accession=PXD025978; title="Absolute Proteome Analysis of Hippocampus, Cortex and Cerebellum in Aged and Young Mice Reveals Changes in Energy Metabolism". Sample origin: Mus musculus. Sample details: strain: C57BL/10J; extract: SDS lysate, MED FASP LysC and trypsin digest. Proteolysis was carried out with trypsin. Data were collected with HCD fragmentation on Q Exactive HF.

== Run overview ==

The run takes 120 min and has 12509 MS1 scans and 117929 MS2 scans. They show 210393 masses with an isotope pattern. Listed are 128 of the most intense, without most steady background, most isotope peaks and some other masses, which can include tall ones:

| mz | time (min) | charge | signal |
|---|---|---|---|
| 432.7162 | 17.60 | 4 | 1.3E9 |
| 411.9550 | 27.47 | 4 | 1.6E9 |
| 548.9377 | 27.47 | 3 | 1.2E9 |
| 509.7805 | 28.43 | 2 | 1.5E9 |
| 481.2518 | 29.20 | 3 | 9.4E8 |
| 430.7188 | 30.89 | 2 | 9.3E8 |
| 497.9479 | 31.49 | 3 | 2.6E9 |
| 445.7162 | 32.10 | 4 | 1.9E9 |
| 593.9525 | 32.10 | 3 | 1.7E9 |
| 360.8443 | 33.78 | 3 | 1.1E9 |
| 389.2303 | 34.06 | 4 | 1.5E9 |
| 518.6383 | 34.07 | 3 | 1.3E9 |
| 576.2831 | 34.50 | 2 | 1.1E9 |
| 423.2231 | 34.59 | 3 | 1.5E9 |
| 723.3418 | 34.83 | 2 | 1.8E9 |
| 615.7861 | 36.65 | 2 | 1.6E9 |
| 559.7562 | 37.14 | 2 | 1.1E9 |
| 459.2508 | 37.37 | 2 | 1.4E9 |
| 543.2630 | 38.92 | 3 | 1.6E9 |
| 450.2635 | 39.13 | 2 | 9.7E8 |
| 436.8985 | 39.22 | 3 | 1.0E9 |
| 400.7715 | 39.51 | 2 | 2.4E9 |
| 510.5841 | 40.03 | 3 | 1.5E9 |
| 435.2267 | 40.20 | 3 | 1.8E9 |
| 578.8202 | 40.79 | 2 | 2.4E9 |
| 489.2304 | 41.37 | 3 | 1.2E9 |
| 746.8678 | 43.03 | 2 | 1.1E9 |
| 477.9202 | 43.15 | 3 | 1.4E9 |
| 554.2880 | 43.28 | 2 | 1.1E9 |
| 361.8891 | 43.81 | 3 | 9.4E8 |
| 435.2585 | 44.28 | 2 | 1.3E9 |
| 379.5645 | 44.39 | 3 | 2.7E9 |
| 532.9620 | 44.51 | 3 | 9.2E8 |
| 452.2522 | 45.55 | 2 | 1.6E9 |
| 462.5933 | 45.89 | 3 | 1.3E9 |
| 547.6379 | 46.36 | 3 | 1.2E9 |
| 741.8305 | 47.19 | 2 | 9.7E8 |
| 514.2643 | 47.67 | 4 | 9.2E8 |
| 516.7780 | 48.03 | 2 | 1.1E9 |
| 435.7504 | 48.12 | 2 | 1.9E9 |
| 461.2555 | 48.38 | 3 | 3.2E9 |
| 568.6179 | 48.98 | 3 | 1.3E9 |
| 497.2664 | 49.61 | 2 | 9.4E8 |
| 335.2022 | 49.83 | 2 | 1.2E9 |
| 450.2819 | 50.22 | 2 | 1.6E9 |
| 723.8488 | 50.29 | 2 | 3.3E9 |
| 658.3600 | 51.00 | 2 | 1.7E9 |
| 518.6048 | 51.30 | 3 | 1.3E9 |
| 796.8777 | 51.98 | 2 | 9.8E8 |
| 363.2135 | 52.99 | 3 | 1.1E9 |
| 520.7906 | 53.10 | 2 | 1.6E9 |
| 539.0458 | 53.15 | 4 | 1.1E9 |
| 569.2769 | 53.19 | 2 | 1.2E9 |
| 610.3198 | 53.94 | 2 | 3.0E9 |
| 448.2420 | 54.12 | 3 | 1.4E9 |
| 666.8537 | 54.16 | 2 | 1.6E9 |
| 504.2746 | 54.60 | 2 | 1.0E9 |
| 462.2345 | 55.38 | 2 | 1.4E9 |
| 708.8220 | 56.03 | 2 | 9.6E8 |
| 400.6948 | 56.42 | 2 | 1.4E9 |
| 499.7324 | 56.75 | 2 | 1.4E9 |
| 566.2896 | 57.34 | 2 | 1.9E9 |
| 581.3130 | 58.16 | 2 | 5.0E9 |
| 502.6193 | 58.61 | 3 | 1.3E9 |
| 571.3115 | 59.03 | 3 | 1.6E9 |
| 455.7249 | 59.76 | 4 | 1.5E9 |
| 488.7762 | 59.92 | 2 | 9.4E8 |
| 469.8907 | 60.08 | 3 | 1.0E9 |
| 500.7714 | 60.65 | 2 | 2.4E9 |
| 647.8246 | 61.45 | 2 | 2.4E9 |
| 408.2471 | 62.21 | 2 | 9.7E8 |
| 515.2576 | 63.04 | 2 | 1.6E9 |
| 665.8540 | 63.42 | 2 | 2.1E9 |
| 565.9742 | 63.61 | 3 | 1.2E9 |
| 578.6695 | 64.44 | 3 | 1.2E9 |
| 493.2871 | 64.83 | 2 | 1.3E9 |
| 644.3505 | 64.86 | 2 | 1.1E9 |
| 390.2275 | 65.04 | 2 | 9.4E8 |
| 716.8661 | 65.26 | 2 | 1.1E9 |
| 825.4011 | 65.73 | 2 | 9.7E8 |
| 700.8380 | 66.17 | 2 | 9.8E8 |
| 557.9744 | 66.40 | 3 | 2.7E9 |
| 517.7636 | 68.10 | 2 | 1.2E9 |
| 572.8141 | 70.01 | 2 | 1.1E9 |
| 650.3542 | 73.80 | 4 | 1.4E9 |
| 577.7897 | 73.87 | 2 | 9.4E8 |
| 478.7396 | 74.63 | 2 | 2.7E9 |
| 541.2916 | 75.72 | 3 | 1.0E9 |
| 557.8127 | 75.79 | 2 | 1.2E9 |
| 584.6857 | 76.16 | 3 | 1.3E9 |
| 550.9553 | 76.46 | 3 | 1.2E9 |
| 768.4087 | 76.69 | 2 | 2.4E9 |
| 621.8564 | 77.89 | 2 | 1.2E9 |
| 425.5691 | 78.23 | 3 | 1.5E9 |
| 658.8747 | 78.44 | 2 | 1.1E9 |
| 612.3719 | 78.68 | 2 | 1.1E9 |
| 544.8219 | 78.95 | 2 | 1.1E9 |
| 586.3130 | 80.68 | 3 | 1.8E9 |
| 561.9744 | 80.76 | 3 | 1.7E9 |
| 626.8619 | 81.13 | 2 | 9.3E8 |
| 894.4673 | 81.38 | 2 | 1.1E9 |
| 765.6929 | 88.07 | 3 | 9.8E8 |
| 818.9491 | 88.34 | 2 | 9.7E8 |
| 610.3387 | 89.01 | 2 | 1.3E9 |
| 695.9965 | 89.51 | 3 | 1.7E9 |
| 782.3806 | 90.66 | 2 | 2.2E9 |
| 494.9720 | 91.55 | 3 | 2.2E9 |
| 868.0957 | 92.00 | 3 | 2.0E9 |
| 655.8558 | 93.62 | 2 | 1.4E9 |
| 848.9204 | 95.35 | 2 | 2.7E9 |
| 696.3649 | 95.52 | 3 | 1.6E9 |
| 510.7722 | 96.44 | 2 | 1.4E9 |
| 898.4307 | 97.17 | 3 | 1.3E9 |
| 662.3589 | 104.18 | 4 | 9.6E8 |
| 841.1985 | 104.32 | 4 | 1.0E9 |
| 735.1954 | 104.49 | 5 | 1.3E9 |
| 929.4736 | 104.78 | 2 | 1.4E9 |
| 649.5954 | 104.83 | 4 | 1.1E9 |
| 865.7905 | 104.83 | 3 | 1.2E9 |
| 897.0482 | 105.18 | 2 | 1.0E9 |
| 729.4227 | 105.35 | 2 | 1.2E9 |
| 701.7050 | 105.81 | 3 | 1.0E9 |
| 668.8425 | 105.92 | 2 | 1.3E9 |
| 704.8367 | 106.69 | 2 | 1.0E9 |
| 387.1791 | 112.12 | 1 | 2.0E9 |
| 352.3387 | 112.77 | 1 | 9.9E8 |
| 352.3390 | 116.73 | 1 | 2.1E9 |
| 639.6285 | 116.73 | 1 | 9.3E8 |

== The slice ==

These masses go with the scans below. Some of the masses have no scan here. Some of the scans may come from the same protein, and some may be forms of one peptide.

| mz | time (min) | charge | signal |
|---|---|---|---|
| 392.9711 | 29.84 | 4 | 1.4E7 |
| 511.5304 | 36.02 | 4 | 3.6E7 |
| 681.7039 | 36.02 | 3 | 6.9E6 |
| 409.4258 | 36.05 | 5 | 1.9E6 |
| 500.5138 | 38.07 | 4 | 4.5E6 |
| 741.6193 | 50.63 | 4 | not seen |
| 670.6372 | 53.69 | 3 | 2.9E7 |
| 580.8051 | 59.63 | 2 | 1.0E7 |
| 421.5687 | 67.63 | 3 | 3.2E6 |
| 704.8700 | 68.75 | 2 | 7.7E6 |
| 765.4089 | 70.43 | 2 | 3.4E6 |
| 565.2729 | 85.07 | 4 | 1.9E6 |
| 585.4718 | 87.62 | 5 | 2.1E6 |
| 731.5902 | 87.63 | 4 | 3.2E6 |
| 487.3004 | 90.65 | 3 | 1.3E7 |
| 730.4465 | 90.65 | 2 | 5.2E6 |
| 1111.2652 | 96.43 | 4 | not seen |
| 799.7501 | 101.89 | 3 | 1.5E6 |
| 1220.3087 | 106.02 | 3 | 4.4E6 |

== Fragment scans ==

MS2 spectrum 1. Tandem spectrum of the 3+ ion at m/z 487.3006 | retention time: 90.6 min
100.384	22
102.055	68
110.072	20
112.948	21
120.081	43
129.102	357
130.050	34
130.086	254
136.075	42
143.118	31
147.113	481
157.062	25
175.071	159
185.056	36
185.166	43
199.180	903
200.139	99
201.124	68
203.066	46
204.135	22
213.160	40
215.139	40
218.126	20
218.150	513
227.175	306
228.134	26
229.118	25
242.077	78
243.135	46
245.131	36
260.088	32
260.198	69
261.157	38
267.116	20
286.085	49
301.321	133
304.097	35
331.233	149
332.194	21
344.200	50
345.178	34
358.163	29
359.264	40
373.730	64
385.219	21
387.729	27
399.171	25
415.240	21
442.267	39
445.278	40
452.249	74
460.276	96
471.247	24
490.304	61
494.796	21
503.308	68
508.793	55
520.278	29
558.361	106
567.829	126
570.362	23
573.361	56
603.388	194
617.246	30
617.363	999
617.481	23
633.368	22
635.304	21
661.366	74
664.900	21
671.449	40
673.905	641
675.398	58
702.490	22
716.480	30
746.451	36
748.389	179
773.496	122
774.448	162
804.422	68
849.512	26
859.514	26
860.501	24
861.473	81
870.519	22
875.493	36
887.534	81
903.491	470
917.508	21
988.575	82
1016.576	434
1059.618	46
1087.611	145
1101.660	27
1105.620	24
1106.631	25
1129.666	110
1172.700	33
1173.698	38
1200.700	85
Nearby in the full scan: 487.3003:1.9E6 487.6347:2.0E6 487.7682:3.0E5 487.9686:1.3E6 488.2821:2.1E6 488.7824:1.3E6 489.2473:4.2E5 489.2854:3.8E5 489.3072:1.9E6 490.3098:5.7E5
Peak labels:
* 147.11 = y1 +K
* 218.15 = y2 +A
* 331.23 = y3 +I
* 460.28 = y4 +E
* 573.36 = y5 +I
* 849.51 = y7 +YL
* 503.31 = y8++ +R
* 567.83 = y9++ +E
* 617.36 = y10++ +V
* 673.91 = y11++ +L
* 227.18 = b2 +IL
* 774.45 = b6
* 387.73 = b6++
* 887.53 = b7 +L
* 1129.67 = b9 +IE
* 129.10 = y1-H2O
* 130.09 = y1-NH3
* 200.14 = y2-H2O
* 201.12 = y2-NH3
* 442.27 = y4-H2O
* 988.58 = y8-NH3
* 494.80 = y8-NH3++
* 664.90 = y11-H2O++
* 199.18 = a2
* 746.45 = a6
* 1101.66 = a9
* 185.17 = internal LV-CO
* 213.16 = internal LV
* 215.14 = internal IE-CO
* 229.12 = internal VE
* 243.14 = internal IE
* 385.22 = internal VER
* 102.06 = imm E
* 136.08 = imm Y
Candidate: ILVERYLIEIAK
Confidence: very strong

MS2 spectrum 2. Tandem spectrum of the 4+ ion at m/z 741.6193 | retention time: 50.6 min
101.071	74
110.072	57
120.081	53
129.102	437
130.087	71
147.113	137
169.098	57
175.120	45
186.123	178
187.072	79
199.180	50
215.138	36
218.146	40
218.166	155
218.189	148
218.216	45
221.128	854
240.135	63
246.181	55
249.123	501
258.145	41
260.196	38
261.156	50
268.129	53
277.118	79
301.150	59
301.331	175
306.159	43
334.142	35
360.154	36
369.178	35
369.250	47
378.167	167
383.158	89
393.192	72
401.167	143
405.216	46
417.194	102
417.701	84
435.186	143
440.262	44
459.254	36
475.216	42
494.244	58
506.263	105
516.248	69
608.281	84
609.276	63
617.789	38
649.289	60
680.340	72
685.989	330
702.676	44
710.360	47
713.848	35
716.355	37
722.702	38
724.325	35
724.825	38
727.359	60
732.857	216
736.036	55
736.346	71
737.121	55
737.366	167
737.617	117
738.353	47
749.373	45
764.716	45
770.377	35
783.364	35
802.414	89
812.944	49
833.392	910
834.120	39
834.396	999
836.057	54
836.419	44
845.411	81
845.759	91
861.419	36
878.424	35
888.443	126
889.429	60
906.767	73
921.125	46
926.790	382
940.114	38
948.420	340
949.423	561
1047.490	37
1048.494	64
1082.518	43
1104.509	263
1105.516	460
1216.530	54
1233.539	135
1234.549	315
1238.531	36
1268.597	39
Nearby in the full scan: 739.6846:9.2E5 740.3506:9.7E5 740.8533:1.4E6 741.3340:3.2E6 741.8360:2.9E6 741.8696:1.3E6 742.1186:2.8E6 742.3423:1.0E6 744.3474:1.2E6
Peak labels: none
Candidate: unassigned

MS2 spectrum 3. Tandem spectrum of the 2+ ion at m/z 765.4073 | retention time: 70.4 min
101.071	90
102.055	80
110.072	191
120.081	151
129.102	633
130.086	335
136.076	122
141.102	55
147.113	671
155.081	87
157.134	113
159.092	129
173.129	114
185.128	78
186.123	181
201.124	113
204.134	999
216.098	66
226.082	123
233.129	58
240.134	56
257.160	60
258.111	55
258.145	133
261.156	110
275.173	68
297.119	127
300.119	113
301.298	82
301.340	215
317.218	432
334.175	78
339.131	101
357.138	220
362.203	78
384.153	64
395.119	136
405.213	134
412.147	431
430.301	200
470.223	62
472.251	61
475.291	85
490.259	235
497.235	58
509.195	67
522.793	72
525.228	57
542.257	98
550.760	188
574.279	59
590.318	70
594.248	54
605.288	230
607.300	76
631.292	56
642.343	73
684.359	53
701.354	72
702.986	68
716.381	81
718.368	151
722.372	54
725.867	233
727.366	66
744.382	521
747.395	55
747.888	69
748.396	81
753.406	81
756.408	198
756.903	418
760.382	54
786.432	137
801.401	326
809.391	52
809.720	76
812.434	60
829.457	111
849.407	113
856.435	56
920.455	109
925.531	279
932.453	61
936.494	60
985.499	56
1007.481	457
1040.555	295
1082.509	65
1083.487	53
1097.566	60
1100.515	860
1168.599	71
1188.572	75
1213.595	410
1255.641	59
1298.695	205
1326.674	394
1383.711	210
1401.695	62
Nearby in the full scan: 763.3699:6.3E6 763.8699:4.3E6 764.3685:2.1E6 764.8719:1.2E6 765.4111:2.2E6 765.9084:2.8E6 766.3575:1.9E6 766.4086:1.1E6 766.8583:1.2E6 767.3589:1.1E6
Peak labels:
* 147.11 = y1 +K
* 204.13 = y2 +G
* 275.17 = y3 +A
* 362.20 = y4 +S
* 801.40 = y8
* 1168.60 = b10
* 1255.64 = b11 +S
* 1326.67 = b12 +A
* 1383.71 = b13 +G
* 129.10 = y1-H2O
* 130.09 = y1-NH3
* 186.12 = y2-H2O
* 257.16 = y3-H2O
* 258.15 = y3-NH3
* 405.21 = b7-NH3++
* 1298.70 = a12
* 756.41 = precursor-H2O++
* 756.90 = precursor-NH3++
* 216.10 = internal SAG
* 101.07 = imm Q
* 102.06 = imm E
Candidate: MAIKERPDQVSAGK
Confidence: very weak
Competing matches: MAIKERPDVQSAGK (very weak)

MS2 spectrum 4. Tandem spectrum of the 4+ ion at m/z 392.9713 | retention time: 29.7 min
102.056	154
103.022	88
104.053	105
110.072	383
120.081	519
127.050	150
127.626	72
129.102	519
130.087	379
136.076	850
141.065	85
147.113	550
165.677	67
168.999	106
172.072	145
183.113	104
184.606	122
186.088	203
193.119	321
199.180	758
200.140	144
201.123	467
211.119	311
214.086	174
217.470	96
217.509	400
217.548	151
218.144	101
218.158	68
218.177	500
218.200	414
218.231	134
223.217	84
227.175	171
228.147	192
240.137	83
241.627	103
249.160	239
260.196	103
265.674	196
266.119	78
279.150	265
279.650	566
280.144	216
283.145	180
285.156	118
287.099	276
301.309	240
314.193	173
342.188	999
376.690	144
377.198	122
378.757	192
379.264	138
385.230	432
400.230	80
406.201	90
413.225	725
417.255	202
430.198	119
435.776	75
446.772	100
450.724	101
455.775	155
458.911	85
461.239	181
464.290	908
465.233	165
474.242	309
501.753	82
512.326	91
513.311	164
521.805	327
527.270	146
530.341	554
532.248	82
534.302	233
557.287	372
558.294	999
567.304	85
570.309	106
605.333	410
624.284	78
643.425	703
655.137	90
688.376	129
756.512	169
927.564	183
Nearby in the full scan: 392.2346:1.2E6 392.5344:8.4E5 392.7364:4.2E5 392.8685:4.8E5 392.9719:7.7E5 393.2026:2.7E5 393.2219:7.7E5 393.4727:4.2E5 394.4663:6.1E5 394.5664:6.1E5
Peak labels:
* 147.11 = y1 +K
* 417.26 = y3 +RN
* 530.34 = y4 +L
* 265.67 = y4++
* 643.43 = y5 +L
* 756.51 = y6 +L
* 378.76 = y6++
* 435.78 = y7++ +N
* 927.56 = y8 +G
* 464.29 = y8++
* 521.81 = y9++ +N[+0.9840]
* 228.15 = b2 +AR
* 342.19 = b3 +N
* 413.23 = b4 +A
* 527.27 = b5 +N
* 129.10 = y1-H2O
* 130.09 = y1-NH3
* 400.23 = y3-NH3
* 513.31 = y4-NH3
* 455.78 = y8-NH3++
* 570.31 = y10-NH3++
* 211.12 = b2-NH3
* 624.28 = b6-H2O
* 314.19 = a3
* 385.23 = a4
* 285.16 = internal GNL
* 287.10 = internal NN[+0.9840]G
Candidate: ARNANN[+0.9840]GNLLLRNK
Confidence: strong

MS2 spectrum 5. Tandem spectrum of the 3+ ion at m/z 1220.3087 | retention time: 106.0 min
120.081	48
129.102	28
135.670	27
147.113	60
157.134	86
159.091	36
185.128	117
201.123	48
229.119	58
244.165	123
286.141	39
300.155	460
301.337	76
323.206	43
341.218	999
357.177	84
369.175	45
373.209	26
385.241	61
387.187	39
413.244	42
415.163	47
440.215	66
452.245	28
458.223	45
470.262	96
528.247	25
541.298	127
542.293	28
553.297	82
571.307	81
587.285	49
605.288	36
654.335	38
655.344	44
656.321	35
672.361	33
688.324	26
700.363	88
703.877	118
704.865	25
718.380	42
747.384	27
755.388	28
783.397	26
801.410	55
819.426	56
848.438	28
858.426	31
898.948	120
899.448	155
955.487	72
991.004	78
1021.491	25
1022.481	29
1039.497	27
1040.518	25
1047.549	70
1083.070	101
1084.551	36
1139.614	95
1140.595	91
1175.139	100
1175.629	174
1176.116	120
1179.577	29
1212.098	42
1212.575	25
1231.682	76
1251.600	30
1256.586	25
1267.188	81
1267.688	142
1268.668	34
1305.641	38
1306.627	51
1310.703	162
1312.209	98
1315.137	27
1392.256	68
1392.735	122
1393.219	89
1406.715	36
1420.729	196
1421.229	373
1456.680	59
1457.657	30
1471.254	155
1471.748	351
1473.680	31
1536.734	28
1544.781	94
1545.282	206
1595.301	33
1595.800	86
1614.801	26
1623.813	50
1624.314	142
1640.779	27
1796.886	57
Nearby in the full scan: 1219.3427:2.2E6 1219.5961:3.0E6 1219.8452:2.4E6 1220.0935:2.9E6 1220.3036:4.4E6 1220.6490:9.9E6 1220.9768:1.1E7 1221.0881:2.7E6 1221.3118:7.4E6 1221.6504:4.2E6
Peak labels:
* 147.11 = y1 +K
* 244.17 = y2 +P
* 341.22 = y3 +P
* 541.30 = y5 +AE
* 656.32 = y6 +D
* 755.39 = y7 +V
* 1796.89 = y17
* 898.95 = y17++
* 955.49 = y18++ +L
* 991.00 = y19++ +A
* 1047.55 = y20++ +L
* 1083.07 = y21++ +A
* 1139.61 = y22++ +L
* 1175.14 = y23++ +A
* 1231.68 = y24++ +L
* 1267.19 = y25++ +A
* 1310.70 = y26++ +S
* 1392.26 = y27++ +Y
* 1420.73 = y28++ +G
* 1471.25 = y29++ +T
* 1544.78 = y30++ +F
* 1623.81 = y32++ +GT
* 185.13 = b2 +AL
* 300.16 = b3 +D
* 413.24 = b4 +L
* 470.26 = b5 +G
* 571.31 = b6 +T
* 718.38 = b7 +F
* 819.43 = b8 +T
* 1039.50 = b10 +GY
* 1595.30 = b32++
* 129.10 = y1-H2O
* 323.21 = y3-H2O
* 452.25 = b5-H2O
* 553.30 = b6-H2O
* 700.36 = b7-H2O
* 801.41 = b8-H2O
* 858.43 = b9-H2O
* 1021.49 = b10-H2O
* 1179.58 = b12-H2O
* 157.13 = a2
* 385.24 = a4
* 201.12 = internal VT
* 229.12 = internal LD
* 286.14 = internal DLG
* 387.19 = internal DLGT
* 120.08 = imm F
* 899.45 = y17++ 13C
* 1267.69 = y25++ 13C
* 1421.23 = y28++ 13C
* 1471.75 = y29++ 13C
* 1545.28 = y30++ 13C
* 1595.80 = b32++ 13C
* 1624.31 = y32++ 13C
Candidate: ALDLGTFTGYSALALALALPEAGRVVTCEVDAEPPK
Confidence: very strong

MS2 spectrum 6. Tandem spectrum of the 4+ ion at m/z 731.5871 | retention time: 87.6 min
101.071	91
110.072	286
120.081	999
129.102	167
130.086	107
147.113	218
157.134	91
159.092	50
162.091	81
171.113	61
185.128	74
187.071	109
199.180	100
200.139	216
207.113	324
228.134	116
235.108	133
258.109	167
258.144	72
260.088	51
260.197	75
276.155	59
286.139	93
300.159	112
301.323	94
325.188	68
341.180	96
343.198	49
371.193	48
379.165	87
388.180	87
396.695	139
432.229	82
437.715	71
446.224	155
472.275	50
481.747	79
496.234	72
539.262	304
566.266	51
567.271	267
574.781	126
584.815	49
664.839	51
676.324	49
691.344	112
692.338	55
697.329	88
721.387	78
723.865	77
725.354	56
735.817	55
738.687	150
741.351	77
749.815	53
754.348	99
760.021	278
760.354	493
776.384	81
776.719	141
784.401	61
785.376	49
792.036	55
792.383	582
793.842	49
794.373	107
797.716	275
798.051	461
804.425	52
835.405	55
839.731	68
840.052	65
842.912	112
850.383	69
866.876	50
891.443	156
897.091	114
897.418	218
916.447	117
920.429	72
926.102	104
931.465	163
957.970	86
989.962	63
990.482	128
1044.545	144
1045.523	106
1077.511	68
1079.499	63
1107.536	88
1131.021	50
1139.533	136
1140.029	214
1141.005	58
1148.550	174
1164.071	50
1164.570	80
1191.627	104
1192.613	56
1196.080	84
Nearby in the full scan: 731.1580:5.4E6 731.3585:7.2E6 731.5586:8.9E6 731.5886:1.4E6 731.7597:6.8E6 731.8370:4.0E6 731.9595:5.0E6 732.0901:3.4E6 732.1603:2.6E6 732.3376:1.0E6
Peak labels:
* 147.11 = y1 +K
* 260.20 = y2 +I
* 784.40 = y7
* 931.47 = y8 +F
* 1044.55 = y9 +L
* 1191.63 = y10 +F
* 664.84 = y11++ +H
* 721.39 = y12++ +L
* 725.35 = y18+++
* 839.73 = y21+++ +LDD
* 897.09 = y23+++ +GD
* 926.10 = y24+++ +S
* 235.11 = b2 +FS
* 866.88 = b15++
* 129.10 = y1-H2O
* 130.09 = y1-NH3
* 207.11 = a2
* 260.09 = internal SGD
* 286.14 = internal GDL
* 300.16 = internal GEI
* 101.07 = imm Q
* 110.07 = imm H
* 120.08 = imm F
* 897.42 = y23+++ 13C
Candidate: FSGDLDDQTCREDLHFLFSNHGEIK
Confidence: very strong

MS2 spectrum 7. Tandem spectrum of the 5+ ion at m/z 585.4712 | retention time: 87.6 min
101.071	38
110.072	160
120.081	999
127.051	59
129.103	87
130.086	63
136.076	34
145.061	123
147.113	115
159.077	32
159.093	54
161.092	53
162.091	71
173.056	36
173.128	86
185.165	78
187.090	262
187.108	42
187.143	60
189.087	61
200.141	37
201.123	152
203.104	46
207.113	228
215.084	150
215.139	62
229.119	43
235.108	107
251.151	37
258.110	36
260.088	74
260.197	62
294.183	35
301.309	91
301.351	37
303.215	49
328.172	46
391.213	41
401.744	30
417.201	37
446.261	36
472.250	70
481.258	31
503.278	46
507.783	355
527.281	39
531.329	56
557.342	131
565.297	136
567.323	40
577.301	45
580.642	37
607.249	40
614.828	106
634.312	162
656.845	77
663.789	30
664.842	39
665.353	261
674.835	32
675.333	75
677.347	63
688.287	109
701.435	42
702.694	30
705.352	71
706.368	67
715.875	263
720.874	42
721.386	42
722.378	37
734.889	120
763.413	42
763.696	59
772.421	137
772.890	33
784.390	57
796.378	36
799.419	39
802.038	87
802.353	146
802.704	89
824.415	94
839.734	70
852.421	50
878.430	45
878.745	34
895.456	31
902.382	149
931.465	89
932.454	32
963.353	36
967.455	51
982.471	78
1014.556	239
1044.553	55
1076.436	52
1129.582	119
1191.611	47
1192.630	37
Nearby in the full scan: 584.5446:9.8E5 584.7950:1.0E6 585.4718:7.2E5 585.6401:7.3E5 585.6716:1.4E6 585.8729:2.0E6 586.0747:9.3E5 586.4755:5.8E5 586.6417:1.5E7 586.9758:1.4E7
The same neutral mass as scan 6, in a different charge state and at about the same time. The peaks in common include scan 6's y2, y7, y8, y9, y10, y11++, y12++ and y21+++.
Peak labels:
* 147.11 = y1 +K
* 260.20 = y2 +I
* 446.26 = y4 +GE
* 784.39 = y7 +SNH
* 931.47 = y8 +F
* 1044.55 = y9 +L
* 1191.61 = y10 +F
* 664.84 = y11++ +H
* 721.39 = y12++ +L
* 481.26 = y12+++
* 763.70 = y19+++
* 802.04 = y20+++ +D
* 839.73 = y21+++ +L
* 235.11 = b2 +FS
* 129.10 = y1-H2O
* 130.09 = y1-NH3
* 207.11 = a2
* 260.09 = internal SGD
* 101.07 = imm Q
* 110.07 = imm H
* 120.08 = imm F
Candidate: FSGDLDDQTCREDLHFLFSNHGEIK
Confidence: very strong

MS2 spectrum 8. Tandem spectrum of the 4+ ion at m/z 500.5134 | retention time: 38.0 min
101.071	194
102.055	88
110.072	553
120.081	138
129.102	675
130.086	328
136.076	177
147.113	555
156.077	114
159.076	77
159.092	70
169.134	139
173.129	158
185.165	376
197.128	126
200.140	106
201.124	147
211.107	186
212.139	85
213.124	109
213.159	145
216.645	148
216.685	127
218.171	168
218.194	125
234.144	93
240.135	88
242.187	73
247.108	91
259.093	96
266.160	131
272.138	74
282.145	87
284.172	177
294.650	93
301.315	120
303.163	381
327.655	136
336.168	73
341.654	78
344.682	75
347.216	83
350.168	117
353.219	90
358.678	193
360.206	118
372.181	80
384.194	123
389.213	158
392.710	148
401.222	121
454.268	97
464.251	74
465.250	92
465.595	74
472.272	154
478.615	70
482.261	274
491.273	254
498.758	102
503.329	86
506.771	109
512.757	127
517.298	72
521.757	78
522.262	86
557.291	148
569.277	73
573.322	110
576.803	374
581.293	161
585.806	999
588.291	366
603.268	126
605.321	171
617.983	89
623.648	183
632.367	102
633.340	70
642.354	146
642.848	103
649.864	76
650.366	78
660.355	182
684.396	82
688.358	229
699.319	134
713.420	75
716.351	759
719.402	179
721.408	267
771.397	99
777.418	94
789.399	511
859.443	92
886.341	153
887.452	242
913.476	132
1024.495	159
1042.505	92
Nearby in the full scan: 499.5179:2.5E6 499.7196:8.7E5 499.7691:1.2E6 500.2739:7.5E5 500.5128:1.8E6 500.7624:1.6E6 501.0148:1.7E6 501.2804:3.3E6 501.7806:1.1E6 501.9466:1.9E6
Peak labels:
* 147.11 = y1 +K
* 284.17 = y2 +H
* 684.40 = y5 +RLM
* 506.77 = y8++ +VND
* 557.29 = y9++ +T
* 585.81 = y10++ +G
* 642.35 = y11++ +I
* 588.29 = b5
* 294.65 = b5++
* 716.35 = b6 +Q
* 358.68 = b6++
* 129.10 = y1-H2O
* 130.09 = y1-NH3
* 266.16 = y2-H2O
* 576.80 = y10-H2O++
* 633.34 = y11-H2O++
* 699.32 = b6-NH3
* 350.17 = b6-NH3++
* 688.36 = a6
* 101.07 = imm Q
* 110.07 = imm H
Candidate: LCRTNQIGTVNDRLMHK
Confidence: very strong

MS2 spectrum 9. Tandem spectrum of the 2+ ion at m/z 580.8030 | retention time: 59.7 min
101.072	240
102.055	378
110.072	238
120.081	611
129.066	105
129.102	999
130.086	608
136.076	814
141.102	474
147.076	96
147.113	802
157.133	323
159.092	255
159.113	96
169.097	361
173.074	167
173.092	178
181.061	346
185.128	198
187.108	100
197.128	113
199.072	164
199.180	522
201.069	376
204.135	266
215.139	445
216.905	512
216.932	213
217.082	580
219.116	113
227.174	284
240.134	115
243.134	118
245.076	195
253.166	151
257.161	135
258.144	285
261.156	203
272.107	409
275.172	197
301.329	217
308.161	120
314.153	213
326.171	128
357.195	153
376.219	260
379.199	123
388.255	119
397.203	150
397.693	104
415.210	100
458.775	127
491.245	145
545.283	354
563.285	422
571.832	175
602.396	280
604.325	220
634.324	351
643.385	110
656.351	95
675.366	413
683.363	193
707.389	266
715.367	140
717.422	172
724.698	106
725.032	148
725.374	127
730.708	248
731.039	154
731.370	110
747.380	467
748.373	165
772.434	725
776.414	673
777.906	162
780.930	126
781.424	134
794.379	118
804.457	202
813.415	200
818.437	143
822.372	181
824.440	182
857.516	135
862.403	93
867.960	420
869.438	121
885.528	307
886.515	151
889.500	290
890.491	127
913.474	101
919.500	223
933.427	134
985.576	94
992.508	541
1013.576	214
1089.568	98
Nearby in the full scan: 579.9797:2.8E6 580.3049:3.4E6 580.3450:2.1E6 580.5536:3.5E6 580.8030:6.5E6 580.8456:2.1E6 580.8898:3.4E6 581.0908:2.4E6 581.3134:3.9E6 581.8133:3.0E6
Peak labels:
* 147.11 = y1 +K
* 204.14 = y2 +G
* 275.17 = y3 +A
* 376.22 = y4 +T
* 491.25 = y5 +D
* 604.33 = y6 +L
* 675.37 = y7 +A
* 776.41 = y8 +T
* 889.50 = y9 +L
* 992.51 = y10 +C
* 1089.57 = y11 +P
* 545.28 = y11++
* 169.10 = b2 +AP
* 272.11 = b3 +C
* 129.10 = y1-H2O
* 130.09 = y1-NH3
* 187.11 = y2-NH3
* 257.16 = y3-H2O
* 258.14 = y3-NH3
* 141.10 = a2
* 314.15 = internal PCL
Candidate: APCLTALDTAGK
Confidence: very strong

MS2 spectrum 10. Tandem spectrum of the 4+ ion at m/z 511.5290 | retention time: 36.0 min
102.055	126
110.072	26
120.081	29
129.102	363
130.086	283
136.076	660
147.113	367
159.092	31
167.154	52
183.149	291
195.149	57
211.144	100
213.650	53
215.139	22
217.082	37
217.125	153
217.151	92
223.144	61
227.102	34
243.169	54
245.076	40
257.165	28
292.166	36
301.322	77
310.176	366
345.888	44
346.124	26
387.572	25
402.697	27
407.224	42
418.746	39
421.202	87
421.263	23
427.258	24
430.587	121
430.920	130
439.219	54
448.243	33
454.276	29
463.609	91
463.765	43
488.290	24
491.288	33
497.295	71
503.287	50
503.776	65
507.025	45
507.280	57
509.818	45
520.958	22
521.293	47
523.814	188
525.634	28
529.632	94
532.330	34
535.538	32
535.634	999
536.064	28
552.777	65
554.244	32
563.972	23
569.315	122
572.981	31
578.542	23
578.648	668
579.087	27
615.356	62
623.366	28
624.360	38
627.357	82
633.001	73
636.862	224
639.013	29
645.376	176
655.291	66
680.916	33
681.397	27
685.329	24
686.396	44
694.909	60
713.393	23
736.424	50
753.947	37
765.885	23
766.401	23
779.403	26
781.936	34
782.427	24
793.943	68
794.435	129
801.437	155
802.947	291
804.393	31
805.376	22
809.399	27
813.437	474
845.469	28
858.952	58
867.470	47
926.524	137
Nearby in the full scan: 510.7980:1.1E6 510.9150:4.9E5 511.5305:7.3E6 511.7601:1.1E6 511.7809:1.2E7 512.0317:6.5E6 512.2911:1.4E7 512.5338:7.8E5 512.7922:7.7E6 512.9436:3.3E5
Peak labels:
* 147.11 = y1 +K
* 310.18 = y2 +Y
* 439.22 = y3 +E
* 554.24 = y4 +D
* 655.29 = y5 +T
* 765.89 = y13++
* 213.65 = b3++ +IRR
* 257.17 = b4++ +S
* 427.26 = b7++ +PSR
* 532.33 = b9++ +PL
* 387.57 = b10+++ +P
* 645.38 = b11++ +E
* 430.59 = b11+++
* 694.91 = b12++ +V
* 463.61 = b12+++
* 497.30 = b13+++ +T
* 802.95 = b14++ +D
* 535.63 = b14+++
* 867.47 = b15++ +E
* 578.65 = b15+++
* 633.00 = b16+++ +Y
* 129.10 = y1-H2O
* 130.09 = y1-NH3
* 292.17 = y2-H2O
* 418.75 = b7-NH3++
* 523.81 = b9-NH3++
* 636.86 = b11-NH3++
* 686.40 = b12-NH3++
* 736.42 = b13-H2O++
* 793.94 = b14-H2O++
* 794.44 = b14-NH3++
* 858.95 = b15-NH3++
* 507.03 = precursor-H2O++++
* 183.15 = internal PL-CO
* 211.14 = internal PL
* 217.08 = internal TD
* 227.10 = internal PE
* 245.08 = internal DE
* 346.12 = internal TDE
* 454.28 = internal SRPL
* 102.06 = imm E
* 136.08 = imm Y
* 430.92 = b11+++ 13C
* 507.28 = precursor-H2O++++ 13C
Candidate: IRRSPSRPLPEVTDEYK
Confidence: very strong

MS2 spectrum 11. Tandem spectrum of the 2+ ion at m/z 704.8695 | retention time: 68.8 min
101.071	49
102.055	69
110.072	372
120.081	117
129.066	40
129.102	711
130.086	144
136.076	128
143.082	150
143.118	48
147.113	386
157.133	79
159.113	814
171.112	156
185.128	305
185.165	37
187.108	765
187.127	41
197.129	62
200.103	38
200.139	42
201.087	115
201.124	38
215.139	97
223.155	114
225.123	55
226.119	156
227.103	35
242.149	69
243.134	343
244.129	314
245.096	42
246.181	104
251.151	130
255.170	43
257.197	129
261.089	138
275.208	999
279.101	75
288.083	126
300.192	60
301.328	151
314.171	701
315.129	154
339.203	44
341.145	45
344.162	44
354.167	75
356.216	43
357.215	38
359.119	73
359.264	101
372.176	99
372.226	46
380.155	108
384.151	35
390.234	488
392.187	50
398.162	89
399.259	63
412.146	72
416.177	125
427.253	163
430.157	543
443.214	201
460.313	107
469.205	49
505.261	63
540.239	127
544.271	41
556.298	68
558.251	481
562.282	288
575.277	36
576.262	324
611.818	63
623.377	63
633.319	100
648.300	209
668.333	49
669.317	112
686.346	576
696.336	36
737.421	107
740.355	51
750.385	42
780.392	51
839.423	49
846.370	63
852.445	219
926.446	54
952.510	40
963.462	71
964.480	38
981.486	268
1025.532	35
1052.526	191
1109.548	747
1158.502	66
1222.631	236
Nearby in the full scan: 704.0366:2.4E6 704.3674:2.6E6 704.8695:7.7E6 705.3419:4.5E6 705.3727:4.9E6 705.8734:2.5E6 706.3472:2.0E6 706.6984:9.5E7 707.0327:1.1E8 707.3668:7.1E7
Peak labels: none
Candidate: none found

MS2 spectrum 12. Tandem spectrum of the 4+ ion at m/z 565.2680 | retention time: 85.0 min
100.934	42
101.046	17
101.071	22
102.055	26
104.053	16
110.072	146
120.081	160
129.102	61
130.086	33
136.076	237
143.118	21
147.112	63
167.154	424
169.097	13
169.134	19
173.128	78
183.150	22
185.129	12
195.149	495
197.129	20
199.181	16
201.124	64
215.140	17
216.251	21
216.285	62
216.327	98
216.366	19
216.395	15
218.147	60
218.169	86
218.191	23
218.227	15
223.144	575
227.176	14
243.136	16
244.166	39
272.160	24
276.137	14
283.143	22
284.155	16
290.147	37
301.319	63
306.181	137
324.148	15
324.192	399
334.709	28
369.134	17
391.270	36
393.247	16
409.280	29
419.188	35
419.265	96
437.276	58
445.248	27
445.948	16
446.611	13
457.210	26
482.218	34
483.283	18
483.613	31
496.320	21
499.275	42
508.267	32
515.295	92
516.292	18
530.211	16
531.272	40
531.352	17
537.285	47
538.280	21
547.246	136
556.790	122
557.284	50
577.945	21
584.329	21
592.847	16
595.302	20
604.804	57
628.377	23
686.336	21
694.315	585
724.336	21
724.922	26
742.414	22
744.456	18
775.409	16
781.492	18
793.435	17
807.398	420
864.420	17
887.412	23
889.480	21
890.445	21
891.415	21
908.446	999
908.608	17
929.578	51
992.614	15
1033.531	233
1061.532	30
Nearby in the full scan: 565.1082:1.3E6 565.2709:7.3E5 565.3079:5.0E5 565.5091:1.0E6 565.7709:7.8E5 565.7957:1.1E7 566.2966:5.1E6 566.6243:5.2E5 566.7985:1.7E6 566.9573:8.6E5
Peak labels:
* 147.11 = y1 +K
* 515.30 = y4 +PRD
* 628.38 = y5 +L
* 742.41 = y6 +N
* 889.48 = y7 +F
* 445.25 = y7++
* 1061.53 = y9 +GD
* 531.27 = y9++
* 604.80 = y10++ +F
* 686.34 = y11++ +Y
* 482.22 = b4
* 595.30 = b5 +I
* 724.34 = b6 +E
* 887.41 = b7 +Y
* 129.10 = y1-H2O
* 130.09 = y1-NH3
* 306.18 = y5-NH3++
* 101.07 = imm Q
* 102.06 = imm E
* 110.07 = imm H
* 120.08 = imm F
* 136.08 = imm Y
Candidate: ICHQIEYYFGDFNLPRDK
Confidence: strong

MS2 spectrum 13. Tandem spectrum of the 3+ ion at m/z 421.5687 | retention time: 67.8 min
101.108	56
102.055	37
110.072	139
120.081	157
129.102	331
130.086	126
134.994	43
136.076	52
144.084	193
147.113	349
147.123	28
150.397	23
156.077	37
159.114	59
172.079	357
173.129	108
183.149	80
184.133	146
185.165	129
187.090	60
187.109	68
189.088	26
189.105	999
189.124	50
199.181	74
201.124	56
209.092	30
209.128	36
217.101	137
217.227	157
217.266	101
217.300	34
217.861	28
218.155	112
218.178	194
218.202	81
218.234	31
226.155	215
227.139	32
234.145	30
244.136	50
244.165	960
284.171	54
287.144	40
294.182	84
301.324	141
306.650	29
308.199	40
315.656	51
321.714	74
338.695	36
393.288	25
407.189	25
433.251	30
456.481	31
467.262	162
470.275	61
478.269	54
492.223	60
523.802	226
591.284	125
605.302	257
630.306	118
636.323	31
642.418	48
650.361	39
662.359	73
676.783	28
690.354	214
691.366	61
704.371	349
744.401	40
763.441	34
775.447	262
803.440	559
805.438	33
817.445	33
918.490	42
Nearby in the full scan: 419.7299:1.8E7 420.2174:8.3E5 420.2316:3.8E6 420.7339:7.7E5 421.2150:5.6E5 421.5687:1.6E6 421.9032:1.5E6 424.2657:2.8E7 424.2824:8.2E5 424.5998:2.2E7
Peak labels: none
Candidate: unknown

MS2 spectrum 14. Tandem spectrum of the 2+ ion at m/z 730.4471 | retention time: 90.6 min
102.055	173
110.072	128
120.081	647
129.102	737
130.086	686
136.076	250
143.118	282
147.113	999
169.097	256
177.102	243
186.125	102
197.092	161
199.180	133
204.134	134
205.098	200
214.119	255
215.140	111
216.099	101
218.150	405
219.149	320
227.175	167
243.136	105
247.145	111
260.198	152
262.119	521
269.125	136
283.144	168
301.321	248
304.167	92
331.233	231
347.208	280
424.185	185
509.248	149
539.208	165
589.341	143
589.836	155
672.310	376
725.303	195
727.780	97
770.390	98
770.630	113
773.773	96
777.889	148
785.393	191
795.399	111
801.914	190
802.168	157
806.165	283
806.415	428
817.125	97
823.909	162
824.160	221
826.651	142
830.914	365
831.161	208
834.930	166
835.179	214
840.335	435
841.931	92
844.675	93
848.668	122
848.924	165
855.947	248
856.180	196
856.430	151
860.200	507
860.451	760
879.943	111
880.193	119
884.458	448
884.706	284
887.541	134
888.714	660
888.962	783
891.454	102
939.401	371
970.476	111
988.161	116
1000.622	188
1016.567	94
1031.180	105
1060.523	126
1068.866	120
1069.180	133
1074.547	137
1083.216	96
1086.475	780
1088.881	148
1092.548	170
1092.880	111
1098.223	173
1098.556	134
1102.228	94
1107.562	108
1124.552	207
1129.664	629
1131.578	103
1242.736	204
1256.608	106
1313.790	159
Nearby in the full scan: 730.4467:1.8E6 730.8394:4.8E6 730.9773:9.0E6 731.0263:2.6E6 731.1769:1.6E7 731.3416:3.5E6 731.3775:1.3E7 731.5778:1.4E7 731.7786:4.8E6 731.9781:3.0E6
Same neutral mass as scan 1, at another charge and at about the same time. The peaks in common include that scan's b2, b7, b9, y1, y2 and y3.
Peak labels:
* 147.11 = y1 +K
* 218.15 = y2 +A
* 331.23 = y3 +I
* 227.18 = b2 +IL
* 887.54 = b7
* 1000.62 = b8 +I
* 1129.66 = b9 +E
* 1242.74 = b10 +I
* 1313.79 = b11 +A
* 129.10 = y1-H2O
* 130.09 = y1-NH3
* 199.18 = a2
* 102.06 = imm E
* 136.08 = imm Y
Candidate: ILVERYLIEIAK
Confidence: very strong

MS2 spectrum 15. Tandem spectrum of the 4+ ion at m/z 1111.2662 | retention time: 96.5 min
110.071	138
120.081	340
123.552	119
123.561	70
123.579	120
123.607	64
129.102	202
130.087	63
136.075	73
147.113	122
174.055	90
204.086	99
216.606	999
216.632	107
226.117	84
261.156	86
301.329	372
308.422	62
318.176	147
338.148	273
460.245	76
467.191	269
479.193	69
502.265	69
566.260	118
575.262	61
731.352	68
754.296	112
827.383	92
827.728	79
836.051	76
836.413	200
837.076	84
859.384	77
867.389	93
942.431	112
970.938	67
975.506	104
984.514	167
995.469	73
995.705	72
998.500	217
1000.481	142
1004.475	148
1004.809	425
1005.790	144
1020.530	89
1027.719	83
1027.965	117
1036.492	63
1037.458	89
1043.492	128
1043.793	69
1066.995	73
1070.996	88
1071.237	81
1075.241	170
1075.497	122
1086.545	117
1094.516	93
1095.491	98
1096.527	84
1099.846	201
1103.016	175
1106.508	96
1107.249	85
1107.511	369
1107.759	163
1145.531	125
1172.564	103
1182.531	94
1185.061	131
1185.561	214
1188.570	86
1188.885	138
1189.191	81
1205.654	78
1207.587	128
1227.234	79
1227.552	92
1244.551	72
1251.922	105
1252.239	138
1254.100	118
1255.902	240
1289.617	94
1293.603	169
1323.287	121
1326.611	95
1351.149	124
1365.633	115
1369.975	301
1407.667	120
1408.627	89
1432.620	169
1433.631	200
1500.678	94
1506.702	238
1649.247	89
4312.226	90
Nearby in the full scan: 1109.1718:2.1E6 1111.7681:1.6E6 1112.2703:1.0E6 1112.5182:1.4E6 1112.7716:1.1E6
Peak labels: none
Candidate: unknown

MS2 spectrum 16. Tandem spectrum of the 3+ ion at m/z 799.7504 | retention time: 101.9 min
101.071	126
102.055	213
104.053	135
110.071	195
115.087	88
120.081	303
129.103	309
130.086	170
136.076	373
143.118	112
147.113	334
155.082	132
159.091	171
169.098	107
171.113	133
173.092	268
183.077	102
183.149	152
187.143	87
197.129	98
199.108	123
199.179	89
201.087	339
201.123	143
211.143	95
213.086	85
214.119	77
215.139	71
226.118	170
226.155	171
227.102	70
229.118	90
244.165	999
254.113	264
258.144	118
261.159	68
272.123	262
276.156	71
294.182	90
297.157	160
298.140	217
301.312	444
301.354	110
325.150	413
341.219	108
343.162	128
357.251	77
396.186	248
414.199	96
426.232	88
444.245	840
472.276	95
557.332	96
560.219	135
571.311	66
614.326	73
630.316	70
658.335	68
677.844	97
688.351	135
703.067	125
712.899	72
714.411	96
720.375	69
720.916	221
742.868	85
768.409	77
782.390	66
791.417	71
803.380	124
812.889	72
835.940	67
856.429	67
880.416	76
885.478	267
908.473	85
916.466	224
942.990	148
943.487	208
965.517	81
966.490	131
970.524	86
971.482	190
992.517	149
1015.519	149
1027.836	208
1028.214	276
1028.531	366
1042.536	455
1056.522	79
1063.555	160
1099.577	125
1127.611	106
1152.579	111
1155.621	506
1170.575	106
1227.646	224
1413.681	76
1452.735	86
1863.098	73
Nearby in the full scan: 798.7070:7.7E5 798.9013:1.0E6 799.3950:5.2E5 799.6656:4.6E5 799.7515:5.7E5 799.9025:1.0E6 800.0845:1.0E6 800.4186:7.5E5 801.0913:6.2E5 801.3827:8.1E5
Peak labels:
* 147.11 = y1 +K
* 244.17 = y2 +P
* 357.25 = y3 +I
* 472.28 = y4 +D
* 688.35 = y6 +TD
* 803.38 = y7 +D
* 916.47 = y8 +L
* 1227.65 = y11 +PTI
* 614.33 = y11++
* 835.94 = y14++ +RTW
* 885.48 = y15++ +V
* 942.99 = y16++ +D
* 992.52 = y17++ +V
* 1063.56 = y19++ +AA
* 201.09 = b2 +EA
* 272.12 = b3 +A
* 343.16 = b4 +A
* 414.20 = b5 +A
* 1170.58 = b11
* 129.10 = y1-H2O
* 130.09 = y1-NH3
* 226.16 = y2-H2O
* 183.08 = b2-H2O
* 254.11 = b3-H2O
* 325.15 = b4-H2O
* 396.19 = b5-H2O
* 966.49 = b10-H2O
* 1152.58 = b11-H2O
* 102.06 = a1
* 173.09 = a2
* 214.12 = internal AAA
* 159.09 = imm W
* 943.49 = y16++ 13C
Candidate: EAAAAVDVRTWPTILDTDDIPK
Confidence: very strong

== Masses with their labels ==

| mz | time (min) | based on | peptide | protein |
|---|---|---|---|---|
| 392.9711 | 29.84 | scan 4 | ARNANN[+0.9840]GNLLLRNK | Ssb |
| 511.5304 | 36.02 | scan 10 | IRRSPSRPLPEVTDEYK | Ssb |
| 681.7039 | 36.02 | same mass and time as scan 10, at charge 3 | IRRSPSRPLPEVTDEYK | Ssb |
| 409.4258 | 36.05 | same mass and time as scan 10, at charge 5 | IRRSPSRPLPEVTDEYK | Ssb |
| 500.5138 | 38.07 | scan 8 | LCRTNQIGTVNDRLMHK | Ist1 |
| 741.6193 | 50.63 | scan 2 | not assigned | - |
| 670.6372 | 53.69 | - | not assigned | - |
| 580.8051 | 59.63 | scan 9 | APCLTALDTAGK | Dip2a |
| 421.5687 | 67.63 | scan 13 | not assigned | - |
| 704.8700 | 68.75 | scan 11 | not assigned | - |
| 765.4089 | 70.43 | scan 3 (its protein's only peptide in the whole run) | MAIKERPDQVSAGK (only a guess) | HN1-like protein (Q6UY53), if the peptide is right (rests on one peptide) |
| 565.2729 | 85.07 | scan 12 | ICHQIEYYFGDFNLPRDK | Ssb |
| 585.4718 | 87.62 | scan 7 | FSGDLDDQTCREDLHFLFSNHGEIK | Ssb |
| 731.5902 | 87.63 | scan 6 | FSGDLDDQTCREDLHFLFSNHGEIK | Ssb |
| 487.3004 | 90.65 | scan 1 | ILVERYLIEIAK | Ist1 |
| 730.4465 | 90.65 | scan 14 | ILVERYLIEIAK | Ist1 |
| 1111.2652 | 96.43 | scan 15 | not assigned | - |
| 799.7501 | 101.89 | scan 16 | EAAAAVDVRTWPTILDTDDIPK | Dip2a |
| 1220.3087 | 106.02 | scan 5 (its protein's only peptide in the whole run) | ALDLGTFTGYSALALALALPEAGRVVTCEVDAEPPK | Comtd1 (rests on one peptide) |

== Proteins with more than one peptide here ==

- Scans 1, 8 and 14: 2 peptides of IST1 homolog (Ist1, Q9CX00). These scans cover residues 135-151 and 160-171 of its 362 residues.
- Scans 4, 6, 7, 10 and 12: 4 peptides of Lupus La protein homolog (Ssb, P32067). These scans cover residues 17-34, 89-105, 235-259 and 285-298 of its 415 residues.
- Scans 9 and 16: 2 peptides of Disco-interacting protein 2 homolog A (Dip2a, Q8BWT5). These scans cover residues 301-312 and 1065-1086 of its 1523 residues.